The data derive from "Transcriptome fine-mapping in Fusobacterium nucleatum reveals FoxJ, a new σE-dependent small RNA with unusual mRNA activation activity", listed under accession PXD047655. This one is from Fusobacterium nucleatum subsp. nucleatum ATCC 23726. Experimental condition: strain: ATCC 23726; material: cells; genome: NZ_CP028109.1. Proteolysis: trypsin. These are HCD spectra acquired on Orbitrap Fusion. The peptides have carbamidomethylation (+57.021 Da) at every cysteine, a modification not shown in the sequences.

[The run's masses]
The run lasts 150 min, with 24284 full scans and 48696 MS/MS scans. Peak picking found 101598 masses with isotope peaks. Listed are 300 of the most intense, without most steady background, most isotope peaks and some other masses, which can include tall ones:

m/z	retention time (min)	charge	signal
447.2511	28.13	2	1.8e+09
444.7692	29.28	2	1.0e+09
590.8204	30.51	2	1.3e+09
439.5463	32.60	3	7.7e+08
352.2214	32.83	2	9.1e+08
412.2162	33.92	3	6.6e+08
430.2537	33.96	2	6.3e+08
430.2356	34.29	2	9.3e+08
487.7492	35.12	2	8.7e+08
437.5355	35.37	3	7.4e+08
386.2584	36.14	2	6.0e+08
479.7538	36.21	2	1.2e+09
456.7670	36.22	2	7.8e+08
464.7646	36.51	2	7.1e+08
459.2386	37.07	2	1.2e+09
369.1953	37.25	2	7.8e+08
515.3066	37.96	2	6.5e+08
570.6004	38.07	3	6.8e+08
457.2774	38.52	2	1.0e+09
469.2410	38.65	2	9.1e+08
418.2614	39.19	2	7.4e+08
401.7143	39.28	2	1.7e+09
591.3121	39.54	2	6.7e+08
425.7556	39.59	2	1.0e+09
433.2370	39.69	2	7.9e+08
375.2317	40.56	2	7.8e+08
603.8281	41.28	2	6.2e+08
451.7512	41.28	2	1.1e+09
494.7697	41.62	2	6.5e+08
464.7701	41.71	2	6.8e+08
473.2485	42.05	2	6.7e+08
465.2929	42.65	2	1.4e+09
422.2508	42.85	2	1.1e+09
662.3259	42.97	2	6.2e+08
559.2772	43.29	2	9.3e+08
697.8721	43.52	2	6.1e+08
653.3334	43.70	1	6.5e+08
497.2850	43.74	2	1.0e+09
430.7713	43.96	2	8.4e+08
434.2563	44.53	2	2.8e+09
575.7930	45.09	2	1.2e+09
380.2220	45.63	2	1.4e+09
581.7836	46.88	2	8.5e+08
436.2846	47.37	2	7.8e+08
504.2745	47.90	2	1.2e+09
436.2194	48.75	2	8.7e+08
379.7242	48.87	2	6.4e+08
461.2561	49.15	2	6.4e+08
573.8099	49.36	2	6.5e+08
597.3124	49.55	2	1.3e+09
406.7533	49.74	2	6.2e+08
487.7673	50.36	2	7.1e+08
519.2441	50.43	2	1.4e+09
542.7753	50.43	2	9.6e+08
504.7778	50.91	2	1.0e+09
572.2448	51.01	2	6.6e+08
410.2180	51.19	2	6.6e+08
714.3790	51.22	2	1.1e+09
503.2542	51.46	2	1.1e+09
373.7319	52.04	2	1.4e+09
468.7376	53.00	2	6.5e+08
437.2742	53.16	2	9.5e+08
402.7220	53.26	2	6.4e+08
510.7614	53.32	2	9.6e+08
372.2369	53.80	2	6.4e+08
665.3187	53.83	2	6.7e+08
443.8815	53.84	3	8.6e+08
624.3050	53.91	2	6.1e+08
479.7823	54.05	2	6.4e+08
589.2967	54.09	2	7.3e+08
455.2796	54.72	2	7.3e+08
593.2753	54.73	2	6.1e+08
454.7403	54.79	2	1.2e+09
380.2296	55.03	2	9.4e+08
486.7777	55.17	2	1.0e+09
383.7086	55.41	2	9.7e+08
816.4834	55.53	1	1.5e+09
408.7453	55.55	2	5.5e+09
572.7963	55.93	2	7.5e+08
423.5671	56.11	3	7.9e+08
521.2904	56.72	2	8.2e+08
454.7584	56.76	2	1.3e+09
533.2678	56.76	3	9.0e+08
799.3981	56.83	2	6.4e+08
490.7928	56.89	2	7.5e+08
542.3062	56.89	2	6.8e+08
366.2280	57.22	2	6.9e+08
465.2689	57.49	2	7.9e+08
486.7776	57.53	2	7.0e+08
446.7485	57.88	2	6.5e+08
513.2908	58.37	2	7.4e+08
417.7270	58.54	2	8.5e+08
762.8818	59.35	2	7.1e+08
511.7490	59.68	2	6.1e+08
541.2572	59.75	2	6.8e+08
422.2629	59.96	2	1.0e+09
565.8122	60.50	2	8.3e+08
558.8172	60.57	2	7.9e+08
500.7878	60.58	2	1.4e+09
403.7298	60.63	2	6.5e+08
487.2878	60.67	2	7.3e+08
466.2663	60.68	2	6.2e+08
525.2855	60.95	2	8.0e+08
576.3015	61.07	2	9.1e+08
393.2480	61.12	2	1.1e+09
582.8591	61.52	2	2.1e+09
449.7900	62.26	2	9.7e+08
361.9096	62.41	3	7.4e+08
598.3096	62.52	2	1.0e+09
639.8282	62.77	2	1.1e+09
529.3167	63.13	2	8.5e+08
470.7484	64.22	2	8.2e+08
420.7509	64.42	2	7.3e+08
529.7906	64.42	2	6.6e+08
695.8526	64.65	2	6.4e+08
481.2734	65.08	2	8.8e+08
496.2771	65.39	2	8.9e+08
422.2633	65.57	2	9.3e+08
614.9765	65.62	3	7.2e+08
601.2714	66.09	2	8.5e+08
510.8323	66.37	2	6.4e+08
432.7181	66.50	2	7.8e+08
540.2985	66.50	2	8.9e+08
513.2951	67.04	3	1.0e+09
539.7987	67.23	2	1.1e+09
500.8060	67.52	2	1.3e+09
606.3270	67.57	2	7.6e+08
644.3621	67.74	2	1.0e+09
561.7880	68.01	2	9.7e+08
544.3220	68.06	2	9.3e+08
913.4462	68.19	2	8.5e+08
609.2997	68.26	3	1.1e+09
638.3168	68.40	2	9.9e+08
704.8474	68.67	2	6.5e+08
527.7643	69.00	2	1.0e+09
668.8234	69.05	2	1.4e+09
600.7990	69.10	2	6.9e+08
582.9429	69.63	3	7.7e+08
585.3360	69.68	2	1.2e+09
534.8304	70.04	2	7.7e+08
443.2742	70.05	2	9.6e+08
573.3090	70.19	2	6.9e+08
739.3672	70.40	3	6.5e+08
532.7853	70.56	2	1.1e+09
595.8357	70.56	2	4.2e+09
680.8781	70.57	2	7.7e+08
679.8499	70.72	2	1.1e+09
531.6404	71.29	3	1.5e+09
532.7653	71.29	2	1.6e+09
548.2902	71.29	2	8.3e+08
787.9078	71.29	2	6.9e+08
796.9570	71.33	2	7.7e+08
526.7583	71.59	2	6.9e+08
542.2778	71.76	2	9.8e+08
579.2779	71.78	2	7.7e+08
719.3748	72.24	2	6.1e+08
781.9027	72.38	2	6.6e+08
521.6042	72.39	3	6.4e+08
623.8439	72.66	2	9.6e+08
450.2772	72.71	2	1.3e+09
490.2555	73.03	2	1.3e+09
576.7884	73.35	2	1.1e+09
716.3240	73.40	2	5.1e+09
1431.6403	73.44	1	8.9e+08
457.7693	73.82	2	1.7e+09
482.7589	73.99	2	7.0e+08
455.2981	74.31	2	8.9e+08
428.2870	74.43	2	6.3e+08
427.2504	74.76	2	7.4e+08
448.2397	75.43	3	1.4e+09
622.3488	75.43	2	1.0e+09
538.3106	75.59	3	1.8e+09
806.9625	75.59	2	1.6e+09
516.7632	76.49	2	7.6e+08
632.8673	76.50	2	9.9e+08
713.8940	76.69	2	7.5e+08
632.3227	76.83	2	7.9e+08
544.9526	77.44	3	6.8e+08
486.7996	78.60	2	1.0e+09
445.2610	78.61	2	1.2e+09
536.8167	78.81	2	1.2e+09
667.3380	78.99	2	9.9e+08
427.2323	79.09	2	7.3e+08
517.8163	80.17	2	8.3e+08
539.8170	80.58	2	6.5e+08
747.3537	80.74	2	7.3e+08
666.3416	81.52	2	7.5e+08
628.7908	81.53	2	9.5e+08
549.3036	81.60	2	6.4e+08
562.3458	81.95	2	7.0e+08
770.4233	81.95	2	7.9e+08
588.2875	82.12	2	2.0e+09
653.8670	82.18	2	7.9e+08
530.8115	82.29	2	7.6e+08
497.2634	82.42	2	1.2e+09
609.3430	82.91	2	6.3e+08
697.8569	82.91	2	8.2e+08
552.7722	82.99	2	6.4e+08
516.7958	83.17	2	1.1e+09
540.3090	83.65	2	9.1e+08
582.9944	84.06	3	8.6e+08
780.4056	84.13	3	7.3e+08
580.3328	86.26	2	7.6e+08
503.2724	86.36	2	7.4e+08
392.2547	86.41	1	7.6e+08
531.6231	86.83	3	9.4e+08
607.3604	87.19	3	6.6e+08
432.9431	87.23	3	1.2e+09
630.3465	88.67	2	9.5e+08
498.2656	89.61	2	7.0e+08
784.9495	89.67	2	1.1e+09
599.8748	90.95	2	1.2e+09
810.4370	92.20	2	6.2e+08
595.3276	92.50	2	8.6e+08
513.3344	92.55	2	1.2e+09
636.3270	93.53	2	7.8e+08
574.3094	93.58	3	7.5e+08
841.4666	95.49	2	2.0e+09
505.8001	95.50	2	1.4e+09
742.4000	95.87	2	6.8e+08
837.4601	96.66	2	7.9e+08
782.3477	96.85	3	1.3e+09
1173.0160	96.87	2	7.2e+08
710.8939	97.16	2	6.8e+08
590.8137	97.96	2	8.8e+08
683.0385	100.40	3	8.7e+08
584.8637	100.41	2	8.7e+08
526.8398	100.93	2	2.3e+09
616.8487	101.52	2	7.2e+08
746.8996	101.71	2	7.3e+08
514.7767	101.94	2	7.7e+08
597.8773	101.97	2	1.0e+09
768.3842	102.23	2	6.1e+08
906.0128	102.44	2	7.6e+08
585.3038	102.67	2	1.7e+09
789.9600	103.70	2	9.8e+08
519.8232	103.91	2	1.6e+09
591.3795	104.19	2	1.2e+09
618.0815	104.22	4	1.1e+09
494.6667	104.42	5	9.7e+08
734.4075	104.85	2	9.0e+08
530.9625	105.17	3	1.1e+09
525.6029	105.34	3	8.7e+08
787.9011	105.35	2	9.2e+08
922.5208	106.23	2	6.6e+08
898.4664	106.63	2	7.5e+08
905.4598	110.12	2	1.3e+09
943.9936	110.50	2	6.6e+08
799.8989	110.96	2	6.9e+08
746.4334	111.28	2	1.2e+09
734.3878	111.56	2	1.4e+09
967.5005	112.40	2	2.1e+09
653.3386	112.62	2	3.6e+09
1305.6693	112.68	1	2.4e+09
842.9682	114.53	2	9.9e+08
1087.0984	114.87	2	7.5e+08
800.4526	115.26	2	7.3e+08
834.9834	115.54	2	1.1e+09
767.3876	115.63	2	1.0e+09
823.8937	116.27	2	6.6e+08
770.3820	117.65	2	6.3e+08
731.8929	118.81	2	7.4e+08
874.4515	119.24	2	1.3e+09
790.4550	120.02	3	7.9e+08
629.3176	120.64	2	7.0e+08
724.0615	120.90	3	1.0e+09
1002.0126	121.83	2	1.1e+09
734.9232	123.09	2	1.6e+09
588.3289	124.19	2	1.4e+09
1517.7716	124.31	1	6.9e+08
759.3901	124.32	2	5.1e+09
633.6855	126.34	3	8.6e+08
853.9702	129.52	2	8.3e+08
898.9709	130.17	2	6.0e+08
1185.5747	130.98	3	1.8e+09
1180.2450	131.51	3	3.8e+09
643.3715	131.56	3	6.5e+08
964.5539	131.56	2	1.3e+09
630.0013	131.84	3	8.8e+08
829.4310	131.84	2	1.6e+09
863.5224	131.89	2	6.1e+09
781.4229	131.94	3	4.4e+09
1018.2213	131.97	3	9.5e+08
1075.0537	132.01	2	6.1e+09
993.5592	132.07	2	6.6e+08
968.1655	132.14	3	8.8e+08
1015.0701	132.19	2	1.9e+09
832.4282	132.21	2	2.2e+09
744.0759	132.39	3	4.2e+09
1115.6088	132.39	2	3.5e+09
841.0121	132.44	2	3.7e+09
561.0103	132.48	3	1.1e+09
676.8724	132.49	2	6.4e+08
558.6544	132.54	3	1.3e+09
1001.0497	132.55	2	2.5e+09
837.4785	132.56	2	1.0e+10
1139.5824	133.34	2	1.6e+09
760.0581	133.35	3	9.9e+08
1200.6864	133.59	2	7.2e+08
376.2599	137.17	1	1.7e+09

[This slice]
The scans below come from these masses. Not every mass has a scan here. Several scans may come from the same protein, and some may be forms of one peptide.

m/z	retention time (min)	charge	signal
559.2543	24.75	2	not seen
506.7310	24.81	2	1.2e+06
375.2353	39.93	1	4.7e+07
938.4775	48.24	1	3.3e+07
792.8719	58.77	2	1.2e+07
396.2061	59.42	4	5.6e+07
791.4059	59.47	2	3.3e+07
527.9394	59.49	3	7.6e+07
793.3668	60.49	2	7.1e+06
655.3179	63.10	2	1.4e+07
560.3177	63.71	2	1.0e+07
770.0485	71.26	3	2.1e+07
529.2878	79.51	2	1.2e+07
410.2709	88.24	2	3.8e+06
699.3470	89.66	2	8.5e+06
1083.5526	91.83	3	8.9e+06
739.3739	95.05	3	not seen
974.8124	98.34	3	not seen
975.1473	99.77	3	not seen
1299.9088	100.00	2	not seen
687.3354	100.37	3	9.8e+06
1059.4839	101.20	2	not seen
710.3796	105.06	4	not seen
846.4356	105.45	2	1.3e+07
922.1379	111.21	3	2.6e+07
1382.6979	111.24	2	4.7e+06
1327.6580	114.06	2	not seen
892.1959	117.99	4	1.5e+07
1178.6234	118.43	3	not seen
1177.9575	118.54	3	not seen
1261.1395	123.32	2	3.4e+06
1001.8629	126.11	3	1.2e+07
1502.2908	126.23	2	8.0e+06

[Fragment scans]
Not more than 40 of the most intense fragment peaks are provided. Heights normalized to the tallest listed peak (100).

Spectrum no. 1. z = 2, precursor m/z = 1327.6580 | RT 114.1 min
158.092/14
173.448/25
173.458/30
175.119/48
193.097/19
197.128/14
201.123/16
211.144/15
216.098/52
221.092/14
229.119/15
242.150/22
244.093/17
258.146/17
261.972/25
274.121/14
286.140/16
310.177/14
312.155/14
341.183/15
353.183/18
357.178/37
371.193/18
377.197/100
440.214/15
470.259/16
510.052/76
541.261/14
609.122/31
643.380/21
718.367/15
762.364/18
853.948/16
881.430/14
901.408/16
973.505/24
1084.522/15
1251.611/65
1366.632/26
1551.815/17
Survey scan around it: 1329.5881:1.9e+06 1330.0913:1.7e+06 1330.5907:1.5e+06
Ion assignments: y6 718.367 | y7 881.430 | y11 1251.611 | y12 1366.632 | b2 216.098
What it could be:
* NTALM[Oxidation]EDGVILIDPATTYIDDEVK as its M+2 isotope - 60%
Protein: Bifunctional protein GlmU (glmU, Q8RHM3), if the peptide is right

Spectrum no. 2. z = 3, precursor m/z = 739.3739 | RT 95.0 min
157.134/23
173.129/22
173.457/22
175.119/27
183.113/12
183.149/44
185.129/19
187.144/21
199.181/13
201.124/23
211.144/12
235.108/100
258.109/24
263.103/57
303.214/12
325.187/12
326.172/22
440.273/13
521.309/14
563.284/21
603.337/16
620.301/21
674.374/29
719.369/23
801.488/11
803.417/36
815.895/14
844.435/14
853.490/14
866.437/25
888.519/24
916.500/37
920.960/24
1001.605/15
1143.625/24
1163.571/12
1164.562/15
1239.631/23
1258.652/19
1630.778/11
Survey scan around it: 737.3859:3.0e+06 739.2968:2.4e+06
Ion assignments: y1 175.119 | y2 303.214 | y3 440.273 | y4 603.337 | y5 674.374 | y6 803.417 | y7 916.500 | y9 1143.625 | y10 1258.652 | y13 1630.778 | y13(2+) 815.895 | y15(2+) 920.960 | b2 263.103 | a2 235.108 | internal IP-CO 183.149 | internal IP 211.144 | internal EQ 258.109 | internal PID 326.172
What it could be:
* DFIPIDEQDNLLEAYHKR - 99%
Protein: Proline iminopeptidase (pip, D5RBI7)

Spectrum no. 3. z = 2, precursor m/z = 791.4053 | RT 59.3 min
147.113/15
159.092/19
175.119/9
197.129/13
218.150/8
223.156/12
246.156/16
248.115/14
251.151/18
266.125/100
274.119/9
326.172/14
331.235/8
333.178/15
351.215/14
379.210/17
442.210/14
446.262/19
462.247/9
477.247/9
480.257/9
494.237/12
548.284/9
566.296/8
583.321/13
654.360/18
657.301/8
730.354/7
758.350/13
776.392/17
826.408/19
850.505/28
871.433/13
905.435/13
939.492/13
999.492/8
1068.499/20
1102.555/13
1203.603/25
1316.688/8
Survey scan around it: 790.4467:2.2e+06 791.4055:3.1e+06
Ion assignments: y1 147.113 | y3 333.178 | y4 446.262 | y5 583.321 | y6 654.360 | y8 826.408 | y9 939.492 | y10 1102.555 | y11 1203.603 | y12 1316.688 | b3 266.125 | b4 379.210 | b5 480.257 | b10 999.492 | y5-NH3 566.296 | b3-H2O 248.115 | b5-H2O 462.247 | a4 351.215 | internal HL-CO 223.156 | internal HL 251.151
What it could be:
* AGHLTYLGDAHIGEK - 99%
Protein: Bifunctional protein GlmU (glmU, Q8RHM3)

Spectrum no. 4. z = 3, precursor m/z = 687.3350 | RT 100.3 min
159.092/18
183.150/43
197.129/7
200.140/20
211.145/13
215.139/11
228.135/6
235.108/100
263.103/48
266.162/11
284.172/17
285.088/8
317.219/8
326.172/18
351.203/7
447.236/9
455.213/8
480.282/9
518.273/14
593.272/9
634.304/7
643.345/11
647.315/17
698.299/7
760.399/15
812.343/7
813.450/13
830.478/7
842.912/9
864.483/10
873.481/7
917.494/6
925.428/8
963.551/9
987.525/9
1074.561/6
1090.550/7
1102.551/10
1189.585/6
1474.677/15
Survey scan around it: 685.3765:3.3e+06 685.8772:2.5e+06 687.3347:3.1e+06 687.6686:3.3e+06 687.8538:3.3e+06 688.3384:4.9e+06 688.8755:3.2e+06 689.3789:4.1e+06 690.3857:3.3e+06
Compared with scan 2, the neutral mass is about 156.12 Da lighter. Shared peaks include that scan's b2. Shifted by that mass: that scan's y6 to 647.315 (y5 here), y7 to 760.399 (y6 here), y9 to 987.525 (y8 here), y10 to 1102.551 (y9 here), y13 to 1474.677 (y12 here).
Ion assignments: y2 284.172 | y3 447.236 | y4 518.273 | y5 647.315 | y6 760.399 | y7 873.481 | y8 987.525 | y9 1102.551 | y12 1474.677 | y14(2+) 842.912 | b2 263.103 | y2-H2O 266.162 | a2 235.108 | internal IP-CO 183.150 | internal NL-CO 200.140 | internal IP 211.145 | internal NL 228.135 | internal PID 326.172 | internal PIDE 455.213 | internal PIDEQD 698.299
What it could be:
* DFIPIDEQDNLLEAYHK - 99%
Protein: Proline iminopeptidase (pip, D5RBI7)

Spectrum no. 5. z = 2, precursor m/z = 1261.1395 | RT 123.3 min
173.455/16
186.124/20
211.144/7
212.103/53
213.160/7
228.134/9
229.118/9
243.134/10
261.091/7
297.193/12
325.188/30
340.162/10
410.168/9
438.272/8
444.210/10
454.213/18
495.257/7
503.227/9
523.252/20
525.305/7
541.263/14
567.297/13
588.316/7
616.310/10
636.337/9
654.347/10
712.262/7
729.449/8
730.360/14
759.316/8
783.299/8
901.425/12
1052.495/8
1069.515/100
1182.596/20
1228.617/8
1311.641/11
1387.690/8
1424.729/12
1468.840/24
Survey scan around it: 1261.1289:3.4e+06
Ion assignments: y3 454.213 | y4 567.297 | y5 730.360 | y7 901.425 | y9 1069.515 | y10 1182.596 | y11 1311.641 | y12 1424.729 | b5 541.263 | b6 654.347 | y9-NH3 1052.495 | b4-H2O 410.168 | b5-H2O 523.252 | b6-H2O 636.337 | internal IP 211.144 | internal PN 212.103 | internal NI 228.134 | internal IE 243.134 | internal PNI 325.188 | internal PAGN 340.162 | internal PNIL 438.272 | internal LSEN 444.210 | internal PAGNY 503.227 | internal PNILS 525.305 | internal PAGNYL 616.310
What it could be:
* ESPNILSENIIEIPAGNYLCFK - 90%
Protein: Transcriptional regulator, MerR family (HMPREF0397_2019, D5RFN4)

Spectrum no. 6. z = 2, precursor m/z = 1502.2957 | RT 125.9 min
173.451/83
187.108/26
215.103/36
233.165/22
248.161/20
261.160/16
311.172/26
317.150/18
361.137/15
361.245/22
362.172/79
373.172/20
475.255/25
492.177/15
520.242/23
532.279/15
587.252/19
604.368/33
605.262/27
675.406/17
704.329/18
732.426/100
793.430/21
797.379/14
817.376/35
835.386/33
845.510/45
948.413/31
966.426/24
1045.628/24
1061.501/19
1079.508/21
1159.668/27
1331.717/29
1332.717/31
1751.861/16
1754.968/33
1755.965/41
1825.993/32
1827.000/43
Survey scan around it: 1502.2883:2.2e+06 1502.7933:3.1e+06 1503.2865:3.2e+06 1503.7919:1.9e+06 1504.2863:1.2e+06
Ion assignments: y2 248.161 | y3 361.245 | y6 604.368 | y7 675.406 | y8 732.426 | y9 845.510 | y11 1045.628 | y12 1159.668 | y14 1331.717 | y18 1754.968 | y19 1825.993 | b2 215.103 | b3 362.172 | b4 475.255 | b5 532.279 | b8 835.386 | b9 966.426 | b10 1079.508 | b8-H2O 817.376 | b9-H2O 948.413 | b10-H2O 1061.501 | a2 187.108 | internal FI-CO 233.165 | internal FI 261.160 | internal PVN 311.172 | internal GSDT 361.137 | internal IGSD 373.172 | y14 13C 1332.717 | y18 13C 1755.965 | y19 13C 1827.000
What it could be:
* DVFIGSDTMLVAPVNIGDNSLIGAGSVITK - 99%
Protein: Bifunctional protein GlmU (glmU, Q8RHM3)

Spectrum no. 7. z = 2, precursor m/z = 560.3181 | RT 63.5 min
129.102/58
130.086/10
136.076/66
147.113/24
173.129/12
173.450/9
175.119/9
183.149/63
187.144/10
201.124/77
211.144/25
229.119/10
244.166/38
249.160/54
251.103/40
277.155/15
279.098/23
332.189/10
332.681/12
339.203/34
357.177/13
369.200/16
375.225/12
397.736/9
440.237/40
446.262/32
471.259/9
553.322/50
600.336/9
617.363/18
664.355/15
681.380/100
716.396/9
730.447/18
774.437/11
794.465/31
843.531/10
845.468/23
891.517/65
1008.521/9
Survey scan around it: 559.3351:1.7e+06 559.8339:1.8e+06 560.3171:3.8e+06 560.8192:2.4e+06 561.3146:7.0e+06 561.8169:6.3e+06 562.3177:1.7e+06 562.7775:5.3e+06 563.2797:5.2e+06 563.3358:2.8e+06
Ion assignments: y1 175.119 | y3 369.200 | y4 440.237 | y5 553.322 | y6 681.380 | y7 794.465 | y7(2+) 397.736 | y8 891.517 | y8(2+) 446.262 | b2 229.119 | y6-NH3 664.355 | y6-NH3(2+) 332.681 | a2 201.124 | internal IP-CO 183.149 | internal IP 211.144 | internal PIQ 339.203
What it could be:
* DIPIQIAHGR - 99%
Protein: Proline iminopeptidase (pip, D5RBI7)

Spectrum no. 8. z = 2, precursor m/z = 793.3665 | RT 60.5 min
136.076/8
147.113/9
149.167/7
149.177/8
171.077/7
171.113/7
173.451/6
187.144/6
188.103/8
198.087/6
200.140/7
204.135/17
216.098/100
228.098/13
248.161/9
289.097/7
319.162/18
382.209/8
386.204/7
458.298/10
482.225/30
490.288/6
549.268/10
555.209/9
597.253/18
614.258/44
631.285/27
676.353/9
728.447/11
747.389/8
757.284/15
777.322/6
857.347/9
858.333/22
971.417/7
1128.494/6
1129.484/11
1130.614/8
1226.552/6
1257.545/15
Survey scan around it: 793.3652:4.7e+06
Ion assignments: y1 147.113 | y2 204.135 | y3 319.162 | y4 482.225 | y5 597.253 | y6 757.284 | y7 858.333 | y8 971.417 | y10 1129.484 | y12 1257.545 | b2 216.098 | b4 386.204 | b2-H2O 198.087 | a2 188.103 | internal IG 171.113 | Imm-Y 136.076
What it could be:
* TNIGAGTITCN[Deamidated]YDGK - 99%
Protein: Bifunctional protein GlmU (glmU, Q8RHM3)

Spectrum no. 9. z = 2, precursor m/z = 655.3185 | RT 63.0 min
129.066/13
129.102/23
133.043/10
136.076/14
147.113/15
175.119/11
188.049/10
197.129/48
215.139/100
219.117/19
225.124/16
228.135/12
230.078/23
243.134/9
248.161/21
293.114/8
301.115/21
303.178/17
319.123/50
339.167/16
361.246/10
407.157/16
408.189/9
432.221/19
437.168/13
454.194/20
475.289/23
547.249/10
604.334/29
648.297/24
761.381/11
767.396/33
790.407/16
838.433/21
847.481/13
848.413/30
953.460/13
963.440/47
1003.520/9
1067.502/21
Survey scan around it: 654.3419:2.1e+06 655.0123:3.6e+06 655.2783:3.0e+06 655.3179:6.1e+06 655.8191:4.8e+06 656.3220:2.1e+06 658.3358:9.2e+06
Ion assignments: y1 147.113 | y2 248.161 | y3 361.246 | y4 475.289 | y5 604.334 | y6 767.396 | y7 838.433 | y8 953.460 | y9 1067.502 | b2 243.134 | y1-H2O 129.102 | b2-H2O 225.124 | b3-H2O 339.167 | b4-H2O 454.194 | a2 215.139 | internal IN 228.135 | internal ND 230.078 | internal YE 293.114 | internal NDA 301.115 | internal YEN 407.157 | Imm-Y 136.076
What it could be:
* EINDAYENLTK - 99%
Protein: DnaJ domain protein (HMPREF0397_1242, D5RDF7)
Probably co-isolated: CWDSLTDEQR, 2+, precursor 655.28. Ions: y1 175.119 | y2 303.178 | y3 432.221 | y4 547.249 | y5 648.297 | y6 761.381 | y7 848.413 | y8 963.440

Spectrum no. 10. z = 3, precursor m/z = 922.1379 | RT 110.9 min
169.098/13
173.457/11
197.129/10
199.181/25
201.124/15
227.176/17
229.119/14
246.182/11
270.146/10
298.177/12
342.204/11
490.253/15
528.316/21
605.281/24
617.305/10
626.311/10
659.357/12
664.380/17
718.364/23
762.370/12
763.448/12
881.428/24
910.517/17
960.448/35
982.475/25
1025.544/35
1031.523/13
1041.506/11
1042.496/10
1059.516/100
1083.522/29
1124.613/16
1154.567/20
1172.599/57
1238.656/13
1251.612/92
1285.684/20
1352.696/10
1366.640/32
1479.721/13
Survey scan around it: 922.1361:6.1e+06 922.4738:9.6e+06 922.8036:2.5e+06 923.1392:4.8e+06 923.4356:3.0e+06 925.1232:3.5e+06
Ion assignments: y2 246.182 | y4 490.253 | y5 605.281 | y6 718.364 | y7 881.428 | y8 982.475 | y9 1083.522 | y10 1154.567 | y11 1251.612 | y11(2+) 626.311 | y12 1366.640 | y13 1479.721 | b5 528.316 | b6 659.357 | b9 960.448 | b10 1059.516 | b11 1172.599 | b12 1285.684 | y11-H2O(2+) 617.305 | b10-H2O 1041.506 | b10-NH3 1042.496 | a10 1031.523 | internal PA 169.098 | internal IL-CO 199.181 | internal ID-CO 201.124 | internal IL 227.176 | internal ID 229.119 | internal PAT 270.146 | internal LID 342.204
What it could be:
* KNTALMEDGVILIDPATTYIDDEVK - 99%
Protein: Bifunctional protein GlmU (glmU, Q8RHM3)

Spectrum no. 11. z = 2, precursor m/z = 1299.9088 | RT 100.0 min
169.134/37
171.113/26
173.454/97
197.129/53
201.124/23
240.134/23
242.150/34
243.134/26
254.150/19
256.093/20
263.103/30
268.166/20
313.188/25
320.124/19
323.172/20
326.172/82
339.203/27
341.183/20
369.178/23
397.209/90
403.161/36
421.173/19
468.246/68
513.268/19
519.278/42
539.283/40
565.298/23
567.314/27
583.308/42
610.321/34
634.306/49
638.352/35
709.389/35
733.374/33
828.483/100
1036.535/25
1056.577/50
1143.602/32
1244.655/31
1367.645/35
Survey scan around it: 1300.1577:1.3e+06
Ion assignments: no ion series assigned
What it could be: unidentified

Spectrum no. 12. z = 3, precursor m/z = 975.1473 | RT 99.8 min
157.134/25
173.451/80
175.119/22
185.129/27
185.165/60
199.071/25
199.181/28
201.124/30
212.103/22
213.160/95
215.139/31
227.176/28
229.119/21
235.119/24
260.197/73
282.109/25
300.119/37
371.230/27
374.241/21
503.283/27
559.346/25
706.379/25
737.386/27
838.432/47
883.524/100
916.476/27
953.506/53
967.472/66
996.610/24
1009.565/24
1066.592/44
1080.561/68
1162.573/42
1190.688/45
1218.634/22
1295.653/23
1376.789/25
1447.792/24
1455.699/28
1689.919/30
Ion assignments: y1 175.119 | y11 1162.573 | b2-H2O 199.071 | b3-H2O 300.119
What it could be:
* DTTIYPNVTLQGNTEIGENSEILSGTR as its M+1 isotope - 20%
* DTTIYPNVTLQGN[Deamidated]TEIGENSEILSGTR - 15%
* DTTIYPN[Deamidated]VTLQGNTEIGENSEILSGTR - 10%
A deamidated peptide is hard to tell from a heavier isotope of the unmodified one.
Protein: Bifunctional protein GlmU (glmU, Q8RHM3), if the peptide is right

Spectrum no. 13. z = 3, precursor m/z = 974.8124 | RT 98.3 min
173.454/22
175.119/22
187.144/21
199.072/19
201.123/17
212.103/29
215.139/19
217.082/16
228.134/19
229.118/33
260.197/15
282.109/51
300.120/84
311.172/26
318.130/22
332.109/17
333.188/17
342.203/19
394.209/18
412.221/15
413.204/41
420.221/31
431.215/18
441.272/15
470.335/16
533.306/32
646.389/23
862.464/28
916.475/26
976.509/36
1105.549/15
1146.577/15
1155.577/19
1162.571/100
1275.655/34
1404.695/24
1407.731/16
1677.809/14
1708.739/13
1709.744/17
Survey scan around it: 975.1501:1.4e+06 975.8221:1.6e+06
Ion assignments: y1 175.119 | y3 333.188 | y4 420.221 | y5 533.306 | y6 646.389 | y8 862.464 | y9 976.509 | y10 1105.549 | y11 1162.571 | y12 1275.655 | y13 1404.695 | b2 217.082 | b3 318.130 | b4 431.215 | b2-H2O 199.072 | b3-H2O 300.120 | b4-H2O 413.204 | internal TI-CO 187.144 | internal VT 201.123 | internal PN 212.103 | internal TI 215.139 | internal PNV 311.172 | internal PNVT 412.221
What it could be:
* DTTIYPNVTLQGNTEIGENSEILSGTR - 99%
Protein: Bifunctional protein GlmU (glmU, Q8RHM3)

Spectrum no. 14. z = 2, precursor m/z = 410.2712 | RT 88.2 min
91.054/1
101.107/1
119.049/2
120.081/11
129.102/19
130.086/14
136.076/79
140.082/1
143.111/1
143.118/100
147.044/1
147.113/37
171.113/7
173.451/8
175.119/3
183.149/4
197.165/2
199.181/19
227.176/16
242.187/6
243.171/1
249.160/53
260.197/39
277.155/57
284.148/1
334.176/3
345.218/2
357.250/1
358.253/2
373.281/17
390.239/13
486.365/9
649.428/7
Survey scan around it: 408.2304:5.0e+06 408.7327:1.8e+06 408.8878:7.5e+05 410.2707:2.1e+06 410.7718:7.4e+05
Ion assignments: y1 147.113 | y2 260.197 | y3 373.281 | y4 486.365 | y5 649.428 | b2 171.113 | b3 334.176 | y1-H2O 129.102 | y1-NH3 130.086 | y2-H2O 242.187 | y2-NH3 243.171 | a2 143.118 | internal II-CO 199.181 | internal II 227.176 | internal LY-CO 249.160 | internal LY 277.155 | internal LYI 390.239 | Imm-K 101.107 | Imm-Y 136.076
What it could be:
* GLYIILK - 99%
Protein: Cyclic nucleotide-binding domain protein (HMPREF0397_1758, D5REX3)

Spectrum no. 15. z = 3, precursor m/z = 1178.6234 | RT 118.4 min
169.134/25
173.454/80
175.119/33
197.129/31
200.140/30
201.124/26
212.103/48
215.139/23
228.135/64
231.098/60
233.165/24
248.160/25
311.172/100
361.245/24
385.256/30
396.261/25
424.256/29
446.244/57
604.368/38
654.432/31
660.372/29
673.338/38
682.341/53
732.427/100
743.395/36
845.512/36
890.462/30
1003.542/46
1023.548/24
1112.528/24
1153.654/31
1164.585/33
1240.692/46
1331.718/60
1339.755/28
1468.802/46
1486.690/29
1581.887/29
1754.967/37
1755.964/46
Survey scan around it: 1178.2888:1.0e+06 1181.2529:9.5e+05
Ion assignments: y2 248.160 | y3 361.245 | y6 604.368 | y8 732.427 | y9 845.512 | y14 1331.718 | y18 1754.967 | b2 231.098 | b7 743.395 | b8 890.462 | b9 1003.542 | b13(2+) 682.341 | b13-H2O(2+) 673.338 | internal PVN 311.172 | internal PVNI 424.256 | y18 13C 1755.964
What it could be:
* TEIGKDVFIGSDTMLVAPVNIGDNSLIGAGSVITK as its M+2 isotope - 55%
* TEIGKDVFIGSDTMLVAPVN[Deamidated]IGDNSLIGAGSVITK as its M+1 isotope - 35%
A deamidated peptide is hard to tell from a heavier isotope of the unmodified one.
Protein: Bifunctional protein GlmU (glmU, Q8RHM3)

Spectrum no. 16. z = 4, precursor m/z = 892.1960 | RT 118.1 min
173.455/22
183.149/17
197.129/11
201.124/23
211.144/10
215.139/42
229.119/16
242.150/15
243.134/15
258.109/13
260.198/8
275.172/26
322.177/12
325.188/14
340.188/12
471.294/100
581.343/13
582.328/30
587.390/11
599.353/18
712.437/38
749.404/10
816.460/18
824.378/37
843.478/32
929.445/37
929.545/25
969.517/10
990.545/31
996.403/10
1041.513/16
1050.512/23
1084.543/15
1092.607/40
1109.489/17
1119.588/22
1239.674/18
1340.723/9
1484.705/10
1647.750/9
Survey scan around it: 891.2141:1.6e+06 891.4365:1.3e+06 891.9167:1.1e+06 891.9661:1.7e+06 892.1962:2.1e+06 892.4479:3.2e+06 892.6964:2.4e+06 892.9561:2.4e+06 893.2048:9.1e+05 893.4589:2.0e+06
Ion assignments: no ion series assigned
What it could be: none found

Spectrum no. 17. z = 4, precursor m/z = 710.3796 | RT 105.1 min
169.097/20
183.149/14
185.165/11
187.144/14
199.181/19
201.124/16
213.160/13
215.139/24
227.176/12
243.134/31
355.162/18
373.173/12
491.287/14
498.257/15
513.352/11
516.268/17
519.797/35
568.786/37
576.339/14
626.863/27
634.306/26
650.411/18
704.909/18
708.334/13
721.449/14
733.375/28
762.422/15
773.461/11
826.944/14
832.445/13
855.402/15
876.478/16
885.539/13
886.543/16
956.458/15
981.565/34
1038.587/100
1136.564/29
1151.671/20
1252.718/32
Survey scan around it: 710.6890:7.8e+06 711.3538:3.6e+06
Ion assignments: y4 513.352 | y5 650.411 | y6 721.449 | y8 981.565 | y8(2+) 491.287 | y9 1038.587 | y9(2+) 519.797 | y10 1151.671 | y10(2+) 576.339 | y11 1252.718 | y11(2+) 626.863 | y13(2+) 704.909 | y14(2+) 762.422 | y15(2+) 826.944 | y16(2+) 876.478 | b2 243.134 | b5 516.268 | b5-H2O 498.257 | b9-H2O 956.458 | a2 215.139 | internal VI-CO 185.165 | internal SI 201.124 | internal VI 213.160 | internal N[Deamidated]GVT 373.173
What it could be:
* IESSVIEESIVEN[Deamidated]GVTIGPYAHLRPK - 90%
Protein: Bifunctional protein GlmU (glmU, Q8RHM3)

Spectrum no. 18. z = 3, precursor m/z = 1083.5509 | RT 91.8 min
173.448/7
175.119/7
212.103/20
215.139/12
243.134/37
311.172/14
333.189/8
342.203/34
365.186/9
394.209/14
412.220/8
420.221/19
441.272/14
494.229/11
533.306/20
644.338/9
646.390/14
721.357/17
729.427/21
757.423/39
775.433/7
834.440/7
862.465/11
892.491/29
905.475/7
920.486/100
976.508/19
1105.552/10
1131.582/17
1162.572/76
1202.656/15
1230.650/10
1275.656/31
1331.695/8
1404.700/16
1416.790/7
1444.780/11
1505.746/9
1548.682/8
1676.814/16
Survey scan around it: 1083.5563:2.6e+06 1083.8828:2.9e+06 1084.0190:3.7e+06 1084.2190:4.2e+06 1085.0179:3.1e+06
Against scan 13, the neutral mass is about 326.22 Da heavier. The peaks in common include that scan's y5, y6, y8, y9, y10, y11, y12 and y13. Moved by the same mass: that scan's b3 to 644.338 (b6 here), b4 to 757.423 (b7 here).
Ion assignments: y1 175.119 | y3 333.189 | y4 420.221 | y5 533.306 | y6 646.390 | y7 775.433 | y8 862.465 | y9 976.508 | y10 1105.552 | y11 1162.572 | y12 1275.656 | y13 1404.700 | y14 1505.746 | y16 1676.814 | b6 644.338 | b7 757.423 | b8 920.486 | b10 1131.582 | b11 1230.650 | b12 1331.695 | b13 1444.780 | a7 729.427 | a8 892.491 | a11 1202.656 | a13 1416.790 | internal PN 212.103 | internal TI 215.139 | internal PNV 311.172 | internal PNVT 412.220
What it could be:
* IGRDTTIYPNVTLQGNTEIGENSEILSGTR - 99%
Protein: Bifunctional protein GlmU (glmU, Q8RHM3)
Probably co-isolated: IEVVICNNDGM[Oxidation]ALGAVESMK, 2+, precursor 1083.52. Ions: b2 243.134 | b3 342.203 | y3 365.186 | b4 441.272 | y4 494.229 | y7 721.357 | y8 834.440 | y9 905.475

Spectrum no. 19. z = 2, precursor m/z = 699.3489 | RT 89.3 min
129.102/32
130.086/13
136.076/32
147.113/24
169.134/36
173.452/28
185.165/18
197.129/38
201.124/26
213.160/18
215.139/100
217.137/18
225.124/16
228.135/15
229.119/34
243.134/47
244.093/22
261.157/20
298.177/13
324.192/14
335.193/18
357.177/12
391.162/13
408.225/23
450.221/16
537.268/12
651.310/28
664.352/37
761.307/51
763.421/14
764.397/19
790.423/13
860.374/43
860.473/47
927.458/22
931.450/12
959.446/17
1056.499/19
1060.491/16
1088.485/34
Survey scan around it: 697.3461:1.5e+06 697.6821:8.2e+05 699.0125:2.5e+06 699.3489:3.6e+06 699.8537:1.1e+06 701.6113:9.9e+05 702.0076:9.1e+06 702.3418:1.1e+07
Ion assignments: y1 147.113 | y2 261.157 | y3 408.225 | y4 537.268 | y5 651.310 | y6 764.397 | y7 927.458 | y8 1056.499 | b2 243.134 | y1-H2O 129.102 | y1-NH3 130.086 | b2-H2O 225.124 | b3-H2O 324.192 | a2 215.139 | internal INE 357.177 | internal NEF 391.162 | Imm-Y 136.076
What it could be:
* ELVEYINEFNK - 99%
Protein: Leucine-rich repeat domain-containing protein (HMPREF0397_1019, D5RCT4)

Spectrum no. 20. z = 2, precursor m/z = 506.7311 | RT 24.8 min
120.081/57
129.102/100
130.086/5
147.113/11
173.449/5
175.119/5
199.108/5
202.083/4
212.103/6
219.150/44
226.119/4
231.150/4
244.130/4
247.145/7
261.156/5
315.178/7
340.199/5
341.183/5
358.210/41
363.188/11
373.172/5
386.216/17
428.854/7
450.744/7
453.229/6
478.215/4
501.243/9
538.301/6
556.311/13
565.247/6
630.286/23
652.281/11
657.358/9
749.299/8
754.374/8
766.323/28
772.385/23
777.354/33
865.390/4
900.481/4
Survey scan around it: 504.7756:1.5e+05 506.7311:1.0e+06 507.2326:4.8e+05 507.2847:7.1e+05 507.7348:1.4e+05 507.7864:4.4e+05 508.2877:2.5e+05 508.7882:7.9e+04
Ion assignments: y1 147.113 | y3 363.188 | y4 478.215 | y5 565.247 | y6 652.281 | y7 766.323 | y8 865.390 | b2 247.145 | y1-H2O 129.102 | y1-NH3 130.086 | y7-NH3 749.299 | a2 219.150 | Imm-F 120.081
What it could be:
* FVNSSDSEK - 99%
Protein: DnaJ domain protein (HMPREF0397_1242, D5RDF7)
Probably co-isolated: LKDTPTPNK, 2+, precursor 507.29. Ions: y2 261.156 | y3 358.210 | y5 556.311 | y6 657.358 | y7 772.385 | y8 900.481

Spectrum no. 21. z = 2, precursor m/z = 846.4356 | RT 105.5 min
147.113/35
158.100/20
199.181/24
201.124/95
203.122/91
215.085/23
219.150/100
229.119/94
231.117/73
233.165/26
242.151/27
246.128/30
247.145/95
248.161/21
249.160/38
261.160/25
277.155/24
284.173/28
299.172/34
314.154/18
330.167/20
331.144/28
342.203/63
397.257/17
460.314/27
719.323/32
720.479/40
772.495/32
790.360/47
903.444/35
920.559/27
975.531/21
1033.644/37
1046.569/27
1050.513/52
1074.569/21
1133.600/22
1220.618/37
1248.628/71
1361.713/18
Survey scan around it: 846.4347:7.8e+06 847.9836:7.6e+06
Ion assignments: y1 147.113 | y6 719.323 | y7 790.360 | y8 903.444 | y9 1050.513 | y11 1220.618 | b2 231.117 | a2 203.122 | internal LQG 299.172
What it could be:
* MVLQGIFLANEDDVK - 99%
Protein: Proline iminopeptidase (pip, D5RBI7)

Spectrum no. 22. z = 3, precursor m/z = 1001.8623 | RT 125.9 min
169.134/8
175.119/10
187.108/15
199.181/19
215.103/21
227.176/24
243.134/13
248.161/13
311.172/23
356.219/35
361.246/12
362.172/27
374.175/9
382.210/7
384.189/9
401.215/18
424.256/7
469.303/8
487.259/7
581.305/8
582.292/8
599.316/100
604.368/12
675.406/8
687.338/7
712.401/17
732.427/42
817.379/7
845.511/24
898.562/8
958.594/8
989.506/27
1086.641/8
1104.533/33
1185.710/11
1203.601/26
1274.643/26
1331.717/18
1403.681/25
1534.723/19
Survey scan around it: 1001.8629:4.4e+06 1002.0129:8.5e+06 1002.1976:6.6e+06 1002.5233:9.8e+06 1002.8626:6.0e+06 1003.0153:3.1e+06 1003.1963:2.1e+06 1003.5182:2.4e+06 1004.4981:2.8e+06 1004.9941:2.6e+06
The same neutral mass as scan 6, at another charge and at about the same time. Shared peaks include scan 6's b3, y2, y3, y6, y7, y8, y9 and y14.
Ion assignments: y2 248.161 | y3 361.246 | y6 604.368 | y7 675.406 | y8 732.427 | y9 845.511 | y10 958.594 | y14 1331.717 | b2 215.103 | b3 362.172 | b8-H2O 817.379 | a2 187.108 | internal PVN 311.172 | internal APVN 382.210 | internal PVNI 424.256
What it could be:
* DVFIGSDTMLVAPVNIGDNSLIGAGSVITK - 90%
Protein: Bifunctional protein GlmU (glmU, Q8RHM3)
Probably co-isolated: ILELMEAVDNYIPTPER, 2+, precursor 1002.01. Ions: y1 175.119 | b2 227.176 | b3 356.219 | y3 401.215 | b4 469.303 | y5 599.316 | y6 712.401 | y8 989.506 | y9 1104.533 | y10 1203.601 | y11 1274.643 | y12 1403.681 | y13 1534.723

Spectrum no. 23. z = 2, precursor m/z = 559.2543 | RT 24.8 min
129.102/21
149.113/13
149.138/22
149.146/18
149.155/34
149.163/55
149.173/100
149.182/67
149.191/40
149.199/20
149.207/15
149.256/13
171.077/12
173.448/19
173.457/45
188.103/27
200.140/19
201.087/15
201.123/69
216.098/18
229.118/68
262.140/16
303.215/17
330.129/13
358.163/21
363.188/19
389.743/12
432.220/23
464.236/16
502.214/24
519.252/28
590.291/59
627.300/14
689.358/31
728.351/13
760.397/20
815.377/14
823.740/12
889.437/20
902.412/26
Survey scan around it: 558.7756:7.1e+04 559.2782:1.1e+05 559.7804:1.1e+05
Ion assignments: y2 262.140 | y3 363.188 | y4 464.236 | y5 627.300 | y6 728.351 | y7 815.377 | y8 902.412 | b2 216.098 | y1-H2O 129.102 | a2 188.103
What it could be:
* NTSSTYTTDK - 90%
Protein: DnaJ domain protein (HMPREF0397_1242, D5RDF7)
Probably co-isolated: VEEAVASGNNK, 2+, precursor 559.28. Ions: b2 229.118 | b3 358.163 | y4 432.220 | y5 519.252 | y6 590.291 | y7 689.358 | y8 760.397 | y9 889.437

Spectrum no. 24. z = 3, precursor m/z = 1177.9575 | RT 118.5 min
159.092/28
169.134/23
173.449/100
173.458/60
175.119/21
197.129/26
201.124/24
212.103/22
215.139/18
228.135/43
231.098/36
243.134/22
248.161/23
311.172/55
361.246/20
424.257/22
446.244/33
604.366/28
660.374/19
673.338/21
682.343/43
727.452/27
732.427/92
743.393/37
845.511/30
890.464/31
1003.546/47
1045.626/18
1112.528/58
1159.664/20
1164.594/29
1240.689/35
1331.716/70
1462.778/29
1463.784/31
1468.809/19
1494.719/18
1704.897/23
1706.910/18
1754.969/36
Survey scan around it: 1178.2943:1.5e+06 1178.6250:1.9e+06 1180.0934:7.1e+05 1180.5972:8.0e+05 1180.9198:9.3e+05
Relative to scan 6, the neutral mass is about 528.27 Da heavier. The peaks in common include scan 6's y3, y6, y8, y9, y11, y12, y14 and y18. Moved by the same mass: scan 6's b2 to 743.393 (b7 here), b3 to 890.464 (b8 here), b4 to 1003.546 (b9 here), b9 to 1494.719 (b14 here).
Ion assignments: y2 248.161 | y3 361.246 | y6 604.366 | y8 732.427 | y9 845.511 | y11 1045.626 | y12 1159.664 | y14 1331.716 | y18 1754.969 | b2 231.098 | b7 743.393 | b8 890.464 | b9 1003.546 | b13(2+) 682.343 | b14 1494.719 | y34-H2O(2+) 1706.910 | b13-H2O(2+) 673.338 | internal PV-CO 169.134 | internal PV 197.129 | internal SL 201.124 | internal IT 215.139 | internal NI 228.135 | internal EI 243.134 | internal PVN 311.172 | internal PVNI 424.257
What it could be:
* TEIGKDVFIGSDTMLVAPVNIGDNSLIGAGSVITK - 90%
Protein: Bifunctional protein GlmU (glmU, Q8RHM3)

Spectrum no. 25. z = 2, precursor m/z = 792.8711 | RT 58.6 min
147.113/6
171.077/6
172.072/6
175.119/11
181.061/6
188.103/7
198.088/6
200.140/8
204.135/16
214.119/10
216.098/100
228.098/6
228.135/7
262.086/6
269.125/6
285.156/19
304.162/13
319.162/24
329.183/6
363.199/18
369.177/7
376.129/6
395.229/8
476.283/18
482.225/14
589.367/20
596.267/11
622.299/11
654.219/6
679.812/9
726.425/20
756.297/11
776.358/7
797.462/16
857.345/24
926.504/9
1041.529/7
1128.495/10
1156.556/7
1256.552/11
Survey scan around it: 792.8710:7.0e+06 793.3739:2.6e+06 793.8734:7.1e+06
Relative to scan 8, this peptide measures about 0.99 Da lighter. Recurring here: that scan's b2, y1, y2, y3 and y4. Moved by the same mass: that scan's y5 to 596.267, y6 to 756.297, y7 to 857.345, y10 to 1128.495, y12 to 1256.552.
Ion assignments: y1 147.113 | y2 204.135 | y3 319.162 | y4 482.225 | y5 596.267 | y6 756.297 | y7 857.345 | y10 1128.495 | y12 1256.552 | b2 216.098 | b3 329.183 | b2-H2O 198.088 | b4-NH3 369.177 | a2 188.103 | internal NI-CO 200.140 | internal NI 228.135 | internal TC 262.086 | internal NIG 285.156 | internal TCN 376.129
What it could be:
* TNIGAGTITCNYDGK - 99%
Protein: Bifunctional protein GlmU (glmU, Q8RHM3)

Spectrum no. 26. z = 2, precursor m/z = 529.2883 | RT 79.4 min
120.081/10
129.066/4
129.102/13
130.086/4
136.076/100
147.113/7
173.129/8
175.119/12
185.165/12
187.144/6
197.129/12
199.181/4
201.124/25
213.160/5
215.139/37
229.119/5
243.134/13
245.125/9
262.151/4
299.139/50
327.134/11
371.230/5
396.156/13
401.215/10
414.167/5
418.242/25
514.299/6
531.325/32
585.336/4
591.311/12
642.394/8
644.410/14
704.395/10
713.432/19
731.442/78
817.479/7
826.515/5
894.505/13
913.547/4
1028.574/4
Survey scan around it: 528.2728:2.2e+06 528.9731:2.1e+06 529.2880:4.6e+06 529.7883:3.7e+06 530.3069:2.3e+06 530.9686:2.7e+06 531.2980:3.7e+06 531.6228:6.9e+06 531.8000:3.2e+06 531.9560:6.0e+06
Ion assignments: y1 175.119 | y2 262.151 | y4 418.242 | y5 531.325 | y6 644.410 | y7 731.442 | y8 894.505 | b2 327.134 | b3 414.167 | y2-NH3 245.125 | y4-NH3 401.215 | y5-NH3 514.299 | y7-H2O 713.432 | b3-H2O 396.156 | a2 299.139 | internal SI-CO 173.129 | internal SI 201.124 | internal SILG 371.230 | Imm-Y 136.076
What it could be:
* YYSILGVSR - 99%
Protein: DnaJ domain protein (HMPREF0397_1242, D5RDF7)

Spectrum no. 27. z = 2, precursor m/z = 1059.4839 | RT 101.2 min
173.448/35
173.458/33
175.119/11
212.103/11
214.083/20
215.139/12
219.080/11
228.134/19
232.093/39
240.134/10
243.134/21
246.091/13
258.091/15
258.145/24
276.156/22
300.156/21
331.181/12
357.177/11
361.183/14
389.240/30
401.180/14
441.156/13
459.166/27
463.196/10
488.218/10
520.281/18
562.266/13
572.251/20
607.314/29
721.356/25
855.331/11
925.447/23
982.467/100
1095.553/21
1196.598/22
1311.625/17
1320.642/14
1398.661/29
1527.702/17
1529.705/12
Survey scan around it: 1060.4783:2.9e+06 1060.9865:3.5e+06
Ion assignments: no ion series assigned
What it could be: no reliable match
A peptide near this m/z would explain some peaks: SGSMGGLESDTIGGFNSMLEK, 2+, precursor 1058.98. Ions: b3 232.093 | y2 276.156 | y3 389.240 | y4 520.281 | y5 607.314 | y6 721.356 | y8 925.447 | y9 982.467 | y10 1095.553 | y11 1196.598 | y12 1311.625 | y13 1398.661 | y14 1527.702

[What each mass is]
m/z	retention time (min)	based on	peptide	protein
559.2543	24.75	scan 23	NTSSTYTTDK	DnaJ domain protein (D5RDF7)
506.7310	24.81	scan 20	FVNSSDSEK	DnaJ domain protein (D5RDF7)
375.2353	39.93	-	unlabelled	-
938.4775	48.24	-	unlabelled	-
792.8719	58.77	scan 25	TNIGAGTITCNYDGK	glmU
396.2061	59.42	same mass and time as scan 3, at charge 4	AGHLTYLGDAHIGEK	glmU
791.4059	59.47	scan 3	AGHLTYLGDAHIGEK	glmU
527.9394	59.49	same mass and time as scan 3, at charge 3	AGHLTYLGDAHIGEK	glmU
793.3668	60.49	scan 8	TNIGAGTITCN[Deamidated]YDGK	glmU
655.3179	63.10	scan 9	EINDAYENLTK	DnaJ domain protein (D5RDF7)
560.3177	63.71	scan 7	DIPIQIAHGR	pip
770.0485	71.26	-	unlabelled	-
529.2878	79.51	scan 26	YYSILGVSR	DnaJ domain protein (D5RDF7)
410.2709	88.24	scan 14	GLYIILK	Cyclic nucleotide-binding domain protein (D5REX3)
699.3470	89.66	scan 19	ELVEYINEFNK	Leucine-rich repeat domain-containing protein (D5RCT4)
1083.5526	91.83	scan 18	IGRDTTIYPNVTLQGNTEIGENSEILSGTR	glmU
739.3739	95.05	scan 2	DFIPIDEQDNLLEAYHKR	pip
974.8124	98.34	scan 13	DTTIYPNVTLQGNTEIGENSEILSGTR	glmU
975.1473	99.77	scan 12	DTTIYPNVTLQGNTEIGENSEILSGTR as its M+1 isotope (only a guess)	glmU, if the peptide is right
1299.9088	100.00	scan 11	unlabelled	-
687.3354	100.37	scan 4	DFIPIDEQDNLLEAYHK	pip
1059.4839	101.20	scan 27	unlabelled	-
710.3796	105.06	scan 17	IESSVIEESIVEN[Deamidated]GVTIGPYAHLRPK	glmU
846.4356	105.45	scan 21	MVLQGIFLANEDDVK	pip
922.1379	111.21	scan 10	KNTALMEDGVILIDPATTYIDDEVK	glmU
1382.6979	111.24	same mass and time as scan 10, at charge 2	KNTALMEDGVILIDPATTYIDDEVK	glmU
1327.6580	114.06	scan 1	NTALM[Oxidation]EDGVILIDPATTYIDDEVK as its M+2 isotope (uncertain)	glmU, if the peptide is right
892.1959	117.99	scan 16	unlabelled	-
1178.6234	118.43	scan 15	TEIGKDVFIGSDTMLVAPVNIGDNSLIGAGSVITK as its M+2 isotope (uncertain)	glmU
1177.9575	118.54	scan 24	TEIGKDVFIGSDTMLVAPVNIGDNSLIGAGSVITK	glmU
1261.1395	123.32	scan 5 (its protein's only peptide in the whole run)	ESPNILSENIIEIPAGNYLCFK	Transcriptional regulator, MerR family (D5RFN4) (rests on one peptide)
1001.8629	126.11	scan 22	DVFIGSDTMLVAPVNIGDNSLIGAGSVITK	glmU
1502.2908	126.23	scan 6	DVFIGSDTMLVAPVNIGDNSLIGAGSVITK	glmU

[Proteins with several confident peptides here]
- Scans 2, 4, 7 and 21: 4 peptides of Proline iminopeptidase (pip, D5RBI7). These scans cover residues 110-124, 144-161 and 233-242 of its 297 residues.
- Scans 3, 6, 8, 10, 13, 15, 17, 18, 22, 24 and 25: 8 peptides of Bifunctional protein GlmU (glmU, Q8RHM3). These scans cover residues 239-293, 305-330, 356-385 and 390-424 of its 446 residues. Scans 1 and 12 may belong here too.
- Scans 9, 20, 23 and 26: 4 peptides of DnaJ domain protein (HMPREF0397_1242, D5RDF7). These scans cover residues 150-159, 162-170, 193-201 and 210-220 of its 220 residues.